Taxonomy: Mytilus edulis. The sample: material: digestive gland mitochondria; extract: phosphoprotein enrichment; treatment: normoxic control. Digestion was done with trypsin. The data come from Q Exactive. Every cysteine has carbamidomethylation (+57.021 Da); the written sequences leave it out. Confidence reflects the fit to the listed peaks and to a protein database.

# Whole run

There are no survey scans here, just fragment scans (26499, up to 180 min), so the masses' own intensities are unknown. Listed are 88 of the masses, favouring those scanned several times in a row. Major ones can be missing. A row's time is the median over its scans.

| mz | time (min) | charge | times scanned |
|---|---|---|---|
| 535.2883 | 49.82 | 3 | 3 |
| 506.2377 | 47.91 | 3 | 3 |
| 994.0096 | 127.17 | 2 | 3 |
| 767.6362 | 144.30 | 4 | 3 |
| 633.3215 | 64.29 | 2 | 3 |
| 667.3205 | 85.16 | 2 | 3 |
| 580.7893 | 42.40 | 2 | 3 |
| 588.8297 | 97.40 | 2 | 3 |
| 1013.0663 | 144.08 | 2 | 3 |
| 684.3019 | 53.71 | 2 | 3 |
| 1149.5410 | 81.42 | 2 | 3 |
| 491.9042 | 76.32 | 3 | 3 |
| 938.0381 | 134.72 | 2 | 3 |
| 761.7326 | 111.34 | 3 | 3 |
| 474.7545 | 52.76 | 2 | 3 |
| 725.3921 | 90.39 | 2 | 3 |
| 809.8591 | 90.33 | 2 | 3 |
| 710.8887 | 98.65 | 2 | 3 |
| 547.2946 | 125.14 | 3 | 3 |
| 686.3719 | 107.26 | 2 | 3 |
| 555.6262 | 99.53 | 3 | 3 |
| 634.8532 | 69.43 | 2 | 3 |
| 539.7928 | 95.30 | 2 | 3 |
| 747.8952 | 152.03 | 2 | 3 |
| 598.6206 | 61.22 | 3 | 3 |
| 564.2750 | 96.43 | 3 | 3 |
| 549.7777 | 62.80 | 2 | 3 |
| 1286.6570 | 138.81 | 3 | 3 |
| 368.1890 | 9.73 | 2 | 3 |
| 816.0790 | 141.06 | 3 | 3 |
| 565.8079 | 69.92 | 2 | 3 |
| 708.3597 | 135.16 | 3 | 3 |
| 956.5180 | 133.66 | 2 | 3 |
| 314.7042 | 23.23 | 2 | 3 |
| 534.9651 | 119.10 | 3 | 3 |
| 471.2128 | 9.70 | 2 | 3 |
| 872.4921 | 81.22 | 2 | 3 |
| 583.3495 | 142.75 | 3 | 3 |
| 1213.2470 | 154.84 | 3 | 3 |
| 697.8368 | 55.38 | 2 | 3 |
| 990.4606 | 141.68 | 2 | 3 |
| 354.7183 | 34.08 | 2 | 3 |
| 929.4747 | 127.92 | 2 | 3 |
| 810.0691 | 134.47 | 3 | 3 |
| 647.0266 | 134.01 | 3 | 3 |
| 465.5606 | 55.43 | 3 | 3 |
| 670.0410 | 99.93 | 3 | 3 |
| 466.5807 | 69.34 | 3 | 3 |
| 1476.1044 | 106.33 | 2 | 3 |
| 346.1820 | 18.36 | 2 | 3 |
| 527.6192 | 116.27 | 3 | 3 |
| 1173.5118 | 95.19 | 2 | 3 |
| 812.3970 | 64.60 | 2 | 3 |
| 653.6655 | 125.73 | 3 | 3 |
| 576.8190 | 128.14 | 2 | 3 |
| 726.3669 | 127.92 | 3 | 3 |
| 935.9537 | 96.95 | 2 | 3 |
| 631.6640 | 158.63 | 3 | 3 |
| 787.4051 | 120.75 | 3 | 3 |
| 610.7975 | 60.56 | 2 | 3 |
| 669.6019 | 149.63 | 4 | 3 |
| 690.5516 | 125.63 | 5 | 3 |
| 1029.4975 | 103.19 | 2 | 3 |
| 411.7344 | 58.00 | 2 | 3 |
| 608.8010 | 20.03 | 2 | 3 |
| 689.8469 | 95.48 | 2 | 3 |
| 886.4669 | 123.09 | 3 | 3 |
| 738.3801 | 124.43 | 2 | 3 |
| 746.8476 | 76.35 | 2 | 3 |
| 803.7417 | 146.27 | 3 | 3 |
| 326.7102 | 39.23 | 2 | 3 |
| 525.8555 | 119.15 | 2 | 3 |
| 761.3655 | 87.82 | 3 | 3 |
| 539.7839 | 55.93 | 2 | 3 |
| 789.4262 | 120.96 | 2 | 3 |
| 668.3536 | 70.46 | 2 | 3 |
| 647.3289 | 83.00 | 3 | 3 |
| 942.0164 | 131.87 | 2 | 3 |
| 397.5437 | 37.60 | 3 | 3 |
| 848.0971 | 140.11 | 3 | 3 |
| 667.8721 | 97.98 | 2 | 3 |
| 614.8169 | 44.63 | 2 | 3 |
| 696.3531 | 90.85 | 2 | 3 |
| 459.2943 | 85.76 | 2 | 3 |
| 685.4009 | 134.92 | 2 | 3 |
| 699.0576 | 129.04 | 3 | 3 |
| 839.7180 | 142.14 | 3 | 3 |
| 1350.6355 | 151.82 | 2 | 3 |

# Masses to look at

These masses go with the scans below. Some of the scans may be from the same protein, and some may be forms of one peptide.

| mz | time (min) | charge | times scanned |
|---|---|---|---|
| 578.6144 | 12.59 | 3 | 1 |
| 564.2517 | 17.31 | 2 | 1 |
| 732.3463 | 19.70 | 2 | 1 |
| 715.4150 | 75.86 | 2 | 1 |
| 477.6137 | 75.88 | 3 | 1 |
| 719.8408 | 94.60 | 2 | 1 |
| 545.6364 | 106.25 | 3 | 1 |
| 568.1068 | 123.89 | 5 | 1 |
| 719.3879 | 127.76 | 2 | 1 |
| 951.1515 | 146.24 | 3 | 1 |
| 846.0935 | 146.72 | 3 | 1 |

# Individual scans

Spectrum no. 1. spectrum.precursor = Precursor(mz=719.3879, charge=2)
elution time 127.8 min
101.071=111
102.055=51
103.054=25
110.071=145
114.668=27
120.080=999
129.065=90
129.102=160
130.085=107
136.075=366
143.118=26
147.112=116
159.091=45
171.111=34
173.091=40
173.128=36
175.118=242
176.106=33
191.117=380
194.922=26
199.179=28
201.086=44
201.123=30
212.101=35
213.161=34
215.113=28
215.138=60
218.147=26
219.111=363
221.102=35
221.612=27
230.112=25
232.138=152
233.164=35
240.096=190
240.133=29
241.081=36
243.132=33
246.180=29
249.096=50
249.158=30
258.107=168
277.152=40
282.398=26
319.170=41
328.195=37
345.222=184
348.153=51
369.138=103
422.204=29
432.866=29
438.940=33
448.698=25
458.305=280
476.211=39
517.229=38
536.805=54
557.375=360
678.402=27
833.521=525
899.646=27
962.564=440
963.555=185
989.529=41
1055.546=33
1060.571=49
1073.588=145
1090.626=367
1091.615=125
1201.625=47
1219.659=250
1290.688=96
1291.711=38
Peak annotations: y1 +R at 175.118; y2 +G at 232.138; y3 +L at 345.222; y4 +L at 458.305; y5 +V at 557.375; y7 +LY at 833.521; y8 +E at 962.564; y9 +Q at 1090.626; y10 +E at 1219.659; y11 +A at 1290.688; b2 +FA at 219.111; b3 +E at 348.153; b4 +Q at 476.211; y2-NH3 at 215.113; y3-NH3 at 328.195; y9-NH3 at 1073.588; y9-H2O++ at 536.805; a2 at 191.117; internal LG-CO at 143.118; internal LG at 171.111; internal AE-CO at 173.091; internal AE at 201.086; internal VL at 213.161; internal EL-CO at 215.138; internal EQ-CO at 230.112; internal EQ-H2O at 240.096; internal EL at 243.132; internal LY-CO at 249.158; internal EQ at 258.107; internal LY at 277.152; immonium Q at 101.071; immonium E at 102.055; immonium F at 120.080; immonium Y at 136.075
Potential peptides:
1. FAEQELYVLLGR	almost certain, 99%
From: CYP49A (MEDL_9926, A0A8S3QHD5)

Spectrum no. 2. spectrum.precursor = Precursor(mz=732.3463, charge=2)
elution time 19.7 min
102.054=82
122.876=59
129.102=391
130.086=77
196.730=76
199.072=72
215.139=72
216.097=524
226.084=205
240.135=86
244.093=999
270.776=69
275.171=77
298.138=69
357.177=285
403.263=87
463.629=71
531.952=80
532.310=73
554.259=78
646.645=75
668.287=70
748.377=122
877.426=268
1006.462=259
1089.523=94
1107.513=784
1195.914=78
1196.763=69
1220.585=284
Peak annotations: y2 +QK at 275.171; y3 +K at 403.263; y4 +E at 532.310; y6 +SE at 748.377; y7 +E at 877.426; y8 +E at 1006.462; y9 +T at 1107.513; y9++ at 554.259; y10 +I at 1220.585; b2 +NE at 244.093; b3 +I at 357.177; y1-H2O at 129.102; y1-NH3 at 130.086; b2-H2O at 226.084; a2 at 216.097; internal IT at 215.139; immonium E at 102.054
Potential peptides:
1. NEITEESEEKQK	almost certain, 99%
From: SLC16A10 (MEDL_6964, A0A8S3QAX6)

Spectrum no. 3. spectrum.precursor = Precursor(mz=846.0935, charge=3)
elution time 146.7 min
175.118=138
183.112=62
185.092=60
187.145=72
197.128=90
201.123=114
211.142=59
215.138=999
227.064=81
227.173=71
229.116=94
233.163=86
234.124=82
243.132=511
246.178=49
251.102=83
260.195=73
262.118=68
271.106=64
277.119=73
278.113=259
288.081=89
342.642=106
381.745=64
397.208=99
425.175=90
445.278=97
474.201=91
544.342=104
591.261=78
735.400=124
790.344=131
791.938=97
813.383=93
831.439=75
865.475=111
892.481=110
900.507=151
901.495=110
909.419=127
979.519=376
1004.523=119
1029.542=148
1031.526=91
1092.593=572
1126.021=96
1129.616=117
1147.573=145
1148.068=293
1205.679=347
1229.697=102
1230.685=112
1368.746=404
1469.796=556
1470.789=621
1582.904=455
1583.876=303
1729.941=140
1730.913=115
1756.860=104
Peak annotations: y3 +SYK at 397.208; y7 at 892.481; y8 +S at 979.519; y9 +I at 1092.593; y10 +L at 1205.679; y11 +Y at 1368.746; y12 +T at 1469.796; y12++ at 735.400; y13 +L at 1582.904; y13++ at 791.938; y14 +F at 1729.941; y14++ at 865.475; y19++ at 1147.573; b2 +LQ[Deamidated] at 243.132; a2 at 215.138; internal IS-H2O at 183.112; internal IS at 201.123; internal LI at 227.173; internal NF-CO at 234.124; internal SY at 251.102; internal NF at 262.118; internal YN at 278.113; internal DGD at 288.081; y19++ isotope at 1148.068; y12 isotope at 1470.789
Potential peptides:
1. LQ[Deamidated]DGDYNFLTYLISRPELSYK	more likely than not, 75%
2. LQDGDYN[Deamidated]FLTYLISRPELSYK	less likely, 10%
From: CYP49A (MEDL_9926, A0A8S3QHD5)

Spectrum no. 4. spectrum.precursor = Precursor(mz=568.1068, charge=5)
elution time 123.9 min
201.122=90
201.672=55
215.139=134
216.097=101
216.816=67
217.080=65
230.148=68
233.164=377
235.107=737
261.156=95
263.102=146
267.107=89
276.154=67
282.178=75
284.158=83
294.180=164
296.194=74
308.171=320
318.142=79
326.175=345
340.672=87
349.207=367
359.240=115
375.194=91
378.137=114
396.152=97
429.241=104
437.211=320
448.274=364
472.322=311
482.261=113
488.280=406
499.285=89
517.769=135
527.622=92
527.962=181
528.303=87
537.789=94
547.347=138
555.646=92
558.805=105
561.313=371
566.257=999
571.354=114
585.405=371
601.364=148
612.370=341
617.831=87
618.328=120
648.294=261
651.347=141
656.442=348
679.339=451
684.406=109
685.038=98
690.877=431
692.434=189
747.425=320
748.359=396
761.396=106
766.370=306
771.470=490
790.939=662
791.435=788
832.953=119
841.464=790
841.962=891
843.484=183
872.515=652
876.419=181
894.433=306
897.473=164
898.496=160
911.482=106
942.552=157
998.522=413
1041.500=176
Peak annotations: y3 +TTK at 349.207; y4 +V at 448.274; y5 +V at 547.347; y6 +H at 684.406; y13++ at 690.877; y14++ +L at 747.425; y15++ +S at 790.939; y15+++ at 527.622; y16++ +T at 841.464; y16+++ at 561.313; b3 +AVH at 308.171; b4 +E at 437.211; b5 +E at 566.257; b6 +L at 679.339; b7 +S at 766.370; b8 +Q at 894.433; b9 +F at 1041.500; b16++ at 911.482; y2-H2O at 230.148; y16-NH3++ at 832.953; b7-H2O at 748.359; b8-H2O at 876.419; a6 at 651.347; internal GTG at 216.097; internal HEE-H2O at 378.137; internal HEE at 396.152; y15++ isotope at 791.435; y16++ isotope at 841.962
Potential peptides:
1. AVHEELSQFLTSLLRPGTGDHVVTTK at M+1	almost certain, 99%
From: DOCK9_10_11 (MEDL_69289, A0A8S3VSX7)

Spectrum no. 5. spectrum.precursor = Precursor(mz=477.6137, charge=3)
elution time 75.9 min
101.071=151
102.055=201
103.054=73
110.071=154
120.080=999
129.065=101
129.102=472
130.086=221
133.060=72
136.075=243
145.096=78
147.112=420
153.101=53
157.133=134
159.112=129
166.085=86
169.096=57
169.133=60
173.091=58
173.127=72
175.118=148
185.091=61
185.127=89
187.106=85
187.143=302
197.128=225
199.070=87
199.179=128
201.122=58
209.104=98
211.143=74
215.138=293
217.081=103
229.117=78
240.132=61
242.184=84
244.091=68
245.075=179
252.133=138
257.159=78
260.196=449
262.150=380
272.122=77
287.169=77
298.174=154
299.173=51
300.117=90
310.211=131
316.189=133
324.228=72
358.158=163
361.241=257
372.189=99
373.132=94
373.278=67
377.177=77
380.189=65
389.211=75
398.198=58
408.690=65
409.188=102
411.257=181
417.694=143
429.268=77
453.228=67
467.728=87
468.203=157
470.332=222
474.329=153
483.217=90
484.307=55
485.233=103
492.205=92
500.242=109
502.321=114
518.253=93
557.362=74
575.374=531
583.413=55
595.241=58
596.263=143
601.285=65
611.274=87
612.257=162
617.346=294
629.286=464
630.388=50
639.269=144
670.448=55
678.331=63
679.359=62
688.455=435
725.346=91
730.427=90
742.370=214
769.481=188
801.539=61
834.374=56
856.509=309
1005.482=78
Peak annotations: y1 +K at 147.112; y2 +L at 260.196; y3 +T at 361.241; y4 +L at 474.329; y5 +T at 575.374; y6 +I at 688.455; y7 +I at 801.539; b2 +KQ at 257.159; b3 +D at 372.189; b4 +Q at 500.242; b5 +E at 629.286; b6 +I at 742.370; y1-H2O at 129.102; y1-NH3 at 130.086; y2-H2O at 242.184; y5-H2O at 557.362; y6-H2O at 670.448; b2-NH3 at 240.132; b2-H2O++ at 120.080; b4-NH3 at 483.217; b5-H2O at 611.274; b5-NH3 at 612.257; b6-NH3 at 725.346; internal DQE at 373.132; internal ITLT at 429.268; immonium Q at 101.071; immonium E at 102.055
Potential peptides:
1. KQDQEIITLTLK at M+1	almost certain, 99%
From: Uncharacterized protein (MEDL_13136, A0A8S3QTW6)

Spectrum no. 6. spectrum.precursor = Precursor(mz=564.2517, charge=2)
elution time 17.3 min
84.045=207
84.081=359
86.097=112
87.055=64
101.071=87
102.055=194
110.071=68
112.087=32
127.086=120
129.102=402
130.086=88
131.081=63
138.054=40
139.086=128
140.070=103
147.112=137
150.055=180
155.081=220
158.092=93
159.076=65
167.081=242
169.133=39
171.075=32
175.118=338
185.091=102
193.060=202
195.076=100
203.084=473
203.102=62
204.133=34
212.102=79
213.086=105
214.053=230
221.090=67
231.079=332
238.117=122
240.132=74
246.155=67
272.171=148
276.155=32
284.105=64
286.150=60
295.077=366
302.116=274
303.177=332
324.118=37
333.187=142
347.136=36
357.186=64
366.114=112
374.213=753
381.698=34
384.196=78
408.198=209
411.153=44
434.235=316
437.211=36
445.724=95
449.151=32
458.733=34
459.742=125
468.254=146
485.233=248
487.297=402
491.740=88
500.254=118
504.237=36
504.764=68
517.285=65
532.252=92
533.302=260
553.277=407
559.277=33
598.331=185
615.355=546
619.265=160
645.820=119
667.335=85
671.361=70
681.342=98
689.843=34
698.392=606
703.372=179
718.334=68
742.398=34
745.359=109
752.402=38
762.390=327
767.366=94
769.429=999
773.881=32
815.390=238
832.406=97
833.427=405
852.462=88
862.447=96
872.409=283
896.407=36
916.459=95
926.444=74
Peak annotations: y1 +R at 175.118; y2 +A at 246.155; y3 +S at 333.187; y4 +T at 434.235; y5 +V at 533.302; y7 +SM[Oxidation] at 767.366; y8 +E at 896.407; y1-NH3 at 158.092; y7-CH4SO at 703.372; b2-H2O at 213.086; a1 at 102.055; a2 at 203.102; immonium E-H2O at 84.045; immonium R-NH3 at 112.087
Potential peptides:
1. ETESM[Oxidation]VTSAR at M+1	more likely than not, 80%
From: DOCK9_10_11 (MEDL_69289, A0A8S3VSX7), if the peptide is right

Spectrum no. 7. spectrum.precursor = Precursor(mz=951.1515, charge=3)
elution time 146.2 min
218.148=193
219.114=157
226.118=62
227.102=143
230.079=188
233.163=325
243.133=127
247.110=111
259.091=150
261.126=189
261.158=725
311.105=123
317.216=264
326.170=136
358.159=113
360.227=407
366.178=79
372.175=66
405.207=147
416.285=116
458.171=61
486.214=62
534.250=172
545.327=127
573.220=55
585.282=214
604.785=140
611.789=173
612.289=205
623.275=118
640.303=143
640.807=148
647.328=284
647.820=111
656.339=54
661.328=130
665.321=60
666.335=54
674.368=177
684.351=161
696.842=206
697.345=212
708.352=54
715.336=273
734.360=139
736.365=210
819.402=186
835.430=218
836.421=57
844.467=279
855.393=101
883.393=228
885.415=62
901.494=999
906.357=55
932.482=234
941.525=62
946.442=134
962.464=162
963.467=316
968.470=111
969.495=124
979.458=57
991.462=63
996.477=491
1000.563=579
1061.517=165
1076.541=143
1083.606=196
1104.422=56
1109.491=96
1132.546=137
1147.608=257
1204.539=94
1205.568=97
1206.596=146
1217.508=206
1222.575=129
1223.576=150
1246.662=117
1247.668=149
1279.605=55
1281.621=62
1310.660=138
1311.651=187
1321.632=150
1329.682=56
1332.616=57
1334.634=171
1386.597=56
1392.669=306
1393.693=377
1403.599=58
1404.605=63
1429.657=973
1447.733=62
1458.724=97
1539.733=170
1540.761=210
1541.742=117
Peak annotations: no ion series assigned
Potential peptides: none found

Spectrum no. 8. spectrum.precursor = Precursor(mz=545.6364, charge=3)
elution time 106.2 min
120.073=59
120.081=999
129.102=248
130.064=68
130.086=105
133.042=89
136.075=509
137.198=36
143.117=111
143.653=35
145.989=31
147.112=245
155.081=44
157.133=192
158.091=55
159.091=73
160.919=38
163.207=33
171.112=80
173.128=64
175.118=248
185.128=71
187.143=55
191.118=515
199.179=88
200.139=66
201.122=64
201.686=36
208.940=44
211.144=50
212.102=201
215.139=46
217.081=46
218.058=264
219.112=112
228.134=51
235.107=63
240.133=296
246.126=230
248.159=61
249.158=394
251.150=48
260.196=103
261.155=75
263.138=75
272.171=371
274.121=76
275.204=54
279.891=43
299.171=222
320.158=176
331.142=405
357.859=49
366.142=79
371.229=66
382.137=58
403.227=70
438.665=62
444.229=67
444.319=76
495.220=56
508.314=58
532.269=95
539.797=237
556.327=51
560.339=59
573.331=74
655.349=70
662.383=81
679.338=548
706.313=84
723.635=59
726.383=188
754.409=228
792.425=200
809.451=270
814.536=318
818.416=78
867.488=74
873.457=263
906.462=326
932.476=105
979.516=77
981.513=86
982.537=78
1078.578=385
Peak annotations: y1 +K at 147.112; y2 +L at 260.196; y3++ +L at 187.143; y6 +EDH at 754.409; y7 +I at 867.488; y9 +PN at 1078.578; y9++ at 539.797; b2 +LG at 171.112; b3 +C at 331.142; b4 +L at 444.229; y1-H2O at 129.102; y1-NH3 at 130.086; a2 at 143.117; internal EDH at 382.137; internal IEDH at 495.220; internal PNIEDH at 706.313; immonium C(cam) at 133.042
Potential peptides:
1. LGCLLPNIEDHLLK	almost certain, 99%
From: CYP49A (MEDL_9926, A0A8S3QHD5)

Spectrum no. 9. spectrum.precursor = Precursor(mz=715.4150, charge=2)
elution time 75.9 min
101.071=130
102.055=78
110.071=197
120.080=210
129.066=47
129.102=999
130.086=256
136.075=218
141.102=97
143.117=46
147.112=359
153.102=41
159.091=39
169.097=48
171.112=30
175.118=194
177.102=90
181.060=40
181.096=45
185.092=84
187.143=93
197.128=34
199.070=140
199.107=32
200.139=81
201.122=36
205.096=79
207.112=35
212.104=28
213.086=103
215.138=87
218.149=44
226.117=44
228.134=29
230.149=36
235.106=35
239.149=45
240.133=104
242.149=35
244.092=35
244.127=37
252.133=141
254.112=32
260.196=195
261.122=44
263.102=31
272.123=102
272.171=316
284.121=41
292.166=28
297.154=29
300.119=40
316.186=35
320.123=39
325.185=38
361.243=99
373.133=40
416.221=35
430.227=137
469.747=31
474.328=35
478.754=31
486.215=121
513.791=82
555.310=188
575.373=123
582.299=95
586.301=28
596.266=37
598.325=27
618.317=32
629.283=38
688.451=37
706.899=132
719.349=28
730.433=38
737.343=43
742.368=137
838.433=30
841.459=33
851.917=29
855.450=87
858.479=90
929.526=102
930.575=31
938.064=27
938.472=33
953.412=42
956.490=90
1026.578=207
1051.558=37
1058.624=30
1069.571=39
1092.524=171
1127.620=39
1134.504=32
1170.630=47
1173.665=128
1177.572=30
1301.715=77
Peak annotations: y1 +K at 147.112; y2 +L at 260.196; y3 +T at 361.243; y4 +L at 474.328; y5 +T at 575.373; y6 +I at 688.451; y8 +EI at 930.575; y9 +Q at 1058.624; y10 +D at 1173.665; y11 +Q at 1301.715; b5 at 629.283; b6 +I at 742.368; b7 +I at 855.450; b8 +T at 956.490; b8++ at 478.754; b9 +L at 1069.571; b10 +T at 1170.630; y1-H2O at 129.102; y1-NH3 at 130.086; b2-H2O at 239.149; b2-NH3 at 240.133; b7-NH3 at 838.433; b8-H2O at 938.472; b8-H2O++ at 469.747; b9-H2O at 1051.558; p-NH3++ at 706.899; internal TLT at 316.186; internal DQE at 373.133; internal DQEI at 486.215; immonium Q at 101.071; immonium E at 102.055
Potential peptides:
1. KQDQEIITLTLK	almost certain, 99%
From: Uncharacterized protein (MEDL_13136, A0A8S3QTW6)

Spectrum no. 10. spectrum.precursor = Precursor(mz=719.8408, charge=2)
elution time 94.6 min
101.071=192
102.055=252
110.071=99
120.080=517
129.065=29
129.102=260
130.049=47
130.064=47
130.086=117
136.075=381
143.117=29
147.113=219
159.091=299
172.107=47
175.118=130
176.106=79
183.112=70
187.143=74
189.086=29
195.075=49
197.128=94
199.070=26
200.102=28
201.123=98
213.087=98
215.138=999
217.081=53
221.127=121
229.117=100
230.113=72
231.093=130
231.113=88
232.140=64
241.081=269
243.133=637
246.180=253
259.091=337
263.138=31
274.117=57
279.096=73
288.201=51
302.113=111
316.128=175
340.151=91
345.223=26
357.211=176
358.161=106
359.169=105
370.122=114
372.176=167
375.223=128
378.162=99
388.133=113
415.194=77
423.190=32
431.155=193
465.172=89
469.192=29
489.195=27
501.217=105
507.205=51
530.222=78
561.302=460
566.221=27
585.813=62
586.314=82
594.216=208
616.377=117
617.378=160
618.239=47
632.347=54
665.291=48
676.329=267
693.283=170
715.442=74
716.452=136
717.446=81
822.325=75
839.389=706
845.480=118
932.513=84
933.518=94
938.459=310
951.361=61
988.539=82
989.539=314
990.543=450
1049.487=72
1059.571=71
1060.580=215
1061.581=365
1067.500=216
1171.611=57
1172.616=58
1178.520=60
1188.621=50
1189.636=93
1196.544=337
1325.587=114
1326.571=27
Peak annotations: y1 +K at 147.113; y2 +V at 246.180; y3 +E at 375.223; y4 +W at 561.302; y5 +D at 676.329; y6 +Y at 839.389; y7 +V at 938.459; y8 +E at 1067.500; y9 +E at 1196.544; y10 +E at 1325.587; b2 +LE at 243.133; b3 +E at 372.176; b4 +E at 501.217; y1-H2O at 129.102; y1-NH3 at 130.086; y3-H2O at 357.211; y8-H2O at 1049.487; a2 at 215.138; internal EV-CO at 201.123; internal EV at 229.117; internal EE-H2O at 241.081; internal EE at 259.091; internal VY at 263.138; internal DW-CO at 274.117; internal YD at 279.096; internal DW at 302.113; internal WE at 316.128; internal EEV-H2O at 340.151; internal EEV at 358.161; internal EEE-H2O at 370.122; internal VYD at 378.162; internal EEE at 388.133; internal WEV at 415.194; internal DWE at 431.155; internal YDW at 465.172; internal EVYD at 507.205; internal DWEV at 530.222; internal YDWE at 594.216; immonium E at 102.055; immonium Y at 136.075; immonium W at 159.091
Potential peptides:
1. LEEEVYDWEVK	almost certain, 99%
From: Uncharacterized protein (MEDL_13136, A0A8S3QTW6)

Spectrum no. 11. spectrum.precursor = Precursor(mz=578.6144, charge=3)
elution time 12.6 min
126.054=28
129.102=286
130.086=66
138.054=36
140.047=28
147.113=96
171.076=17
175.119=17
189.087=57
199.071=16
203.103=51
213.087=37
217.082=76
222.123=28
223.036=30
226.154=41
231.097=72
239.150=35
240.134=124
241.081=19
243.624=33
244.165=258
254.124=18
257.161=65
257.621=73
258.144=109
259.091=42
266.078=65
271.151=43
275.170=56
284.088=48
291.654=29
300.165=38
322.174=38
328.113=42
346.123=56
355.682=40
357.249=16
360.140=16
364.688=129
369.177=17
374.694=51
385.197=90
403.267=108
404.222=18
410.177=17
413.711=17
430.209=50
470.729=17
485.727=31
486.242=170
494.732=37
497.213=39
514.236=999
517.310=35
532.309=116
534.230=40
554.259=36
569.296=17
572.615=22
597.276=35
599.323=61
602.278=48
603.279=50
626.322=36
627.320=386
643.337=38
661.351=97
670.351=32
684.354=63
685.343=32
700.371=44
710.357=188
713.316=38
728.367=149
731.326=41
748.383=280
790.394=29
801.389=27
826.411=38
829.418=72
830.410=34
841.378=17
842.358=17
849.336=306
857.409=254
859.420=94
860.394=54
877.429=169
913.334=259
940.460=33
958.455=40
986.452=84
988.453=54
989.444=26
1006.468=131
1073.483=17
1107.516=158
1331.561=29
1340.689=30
Against scan 2, this peptide measures about 270.14 Da heavier. Shared peaks include that scan's y2, y3, y4, y6, y7, y8, y9 and y9++. Moved by the same mass: that scan's b2 to 514.236 (b4 here), b3 to 627.320 (b5 here).
Peak annotations: y1 +K at 147.113; y2 +Q at 275.170; y3 +K at 403.267; y4 +E at 532.309; y5 +E at 661.351; y6 +S at 748.383; y6++ at 374.694; y7 +E at 877.429; y8 +E at 1006.468; y9 +T at 1107.516; y9++ at 554.259; b2 +NR at 271.151; b3 +N at 385.197; b4 +E at 514.236; b4++ at 257.621; b5 +I at 627.320; b6 +T at 728.367; b6++ at 364.688; b7 +E at 857.409; b8 +E at 986.452; b9 +S at 1073.483; b11 +EE at 1331.561; y1-H2O at 129.102; y1-NH3 at 130.086; y2-H2O at 257.161; y2-NH3 at 258.144; y5-H2O at 643.337; y5-H2O++ at 322.174; y7-H2O at 859.420; y7-NH3 at 860.394; y7-H2O++ at 430.209; y8-H2O at 988.453; y8-NH3 at 989.444; y8-H2O++ at 494.732; y13-H2O++ at 801.389; b2-NH3 at 254.124; b4-NH3 at 497.213; b6-H2O at 710.357; b6-H2O++ at 355.682; a4 at 486.242; a5 at 599.323; a6 at 700.371; a7 at 829.418; a8 at 958.455; p-H2O+++ at 572.615; internal ES-CO at 189.087; internal ES-H2O at 199.071; internal TE-CO at 203.103; internal TE-H2O at 213.087; internal ES at 217.082; internal TE at 231.097; internal EE-H2O at 241.081; internal EE at 259.091; internal EES-H2O at 328.113; internal EES at 346.123; internal TEE at 360.140
Potential peptides:
1. NRNEITEESEEKQK	almost certain, 98%
From: SLC16A10 (MEDL_6964, A0A8S3QAX6)

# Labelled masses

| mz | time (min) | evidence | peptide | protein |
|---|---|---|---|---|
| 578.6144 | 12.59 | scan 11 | NRNEITEESEEKQK | SLC16A10 (A0A8S3QAX6) |
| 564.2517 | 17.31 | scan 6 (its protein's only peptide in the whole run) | ETESM[Oxidation]VTSAR at M+1 (uncertain) | DOCK9_10_11 (A0A8S3VSX7), if the peptide is right (rests on one peptide) |
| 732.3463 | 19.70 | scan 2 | NEITEESEEKQK | SLC16A10 (A0A8S3QAX6) |
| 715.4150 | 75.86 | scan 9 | KQDQEIITLTLK | Uncharacterized protein (A0A8S3QTW6) |
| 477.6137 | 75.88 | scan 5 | KQDQEIITLTLK at M+1 | Uncharacterized protein (A0A8S3QTW6) |
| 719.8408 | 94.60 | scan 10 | LEEEVYDWEVK | Uncharacterized protein (A0A8S3QTW6) |
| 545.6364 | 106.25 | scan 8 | LGCLLPNIEDHLLK | CYP49A (A0A8S3QHD5) |
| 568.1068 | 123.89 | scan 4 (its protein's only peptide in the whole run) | AVHEELSQFLTSLLRPGTGDHVVTTK at M+1 | DOCK9_10_11 (A0A8S3VSX7) (rests on one peptide) |
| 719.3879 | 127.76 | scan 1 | FAEQELYVLLGR | CYP49A (A0A8S3QHD5) |
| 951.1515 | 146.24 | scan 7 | no label | - |
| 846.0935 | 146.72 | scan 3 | LQ[Deamidated]DGDYNFLTYLISRPELSYK (uncertain) | CYP49A (A0A8S3QHD5) |

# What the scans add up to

- Scans 1, 3 and 8: 3 peptides of CYP49A (MEDL_9926, A0A8S3QHD5). These scans cover residues 226-239, 303-323 and 478-489 of its 524 residues.
- Scans 2 and 11: 2 peptides of SLC16A10 (MEDL_6964, A0A8S3QAX6). These scans cover residues 641-654 of its 684 residues.
- Scans 5, 9 and 10: 2 peptides of Uncharacterized protein (MEDL_13136, A0A8S3QTW6). These scans cover residues 754-764 and 767-778 of its 800 residues.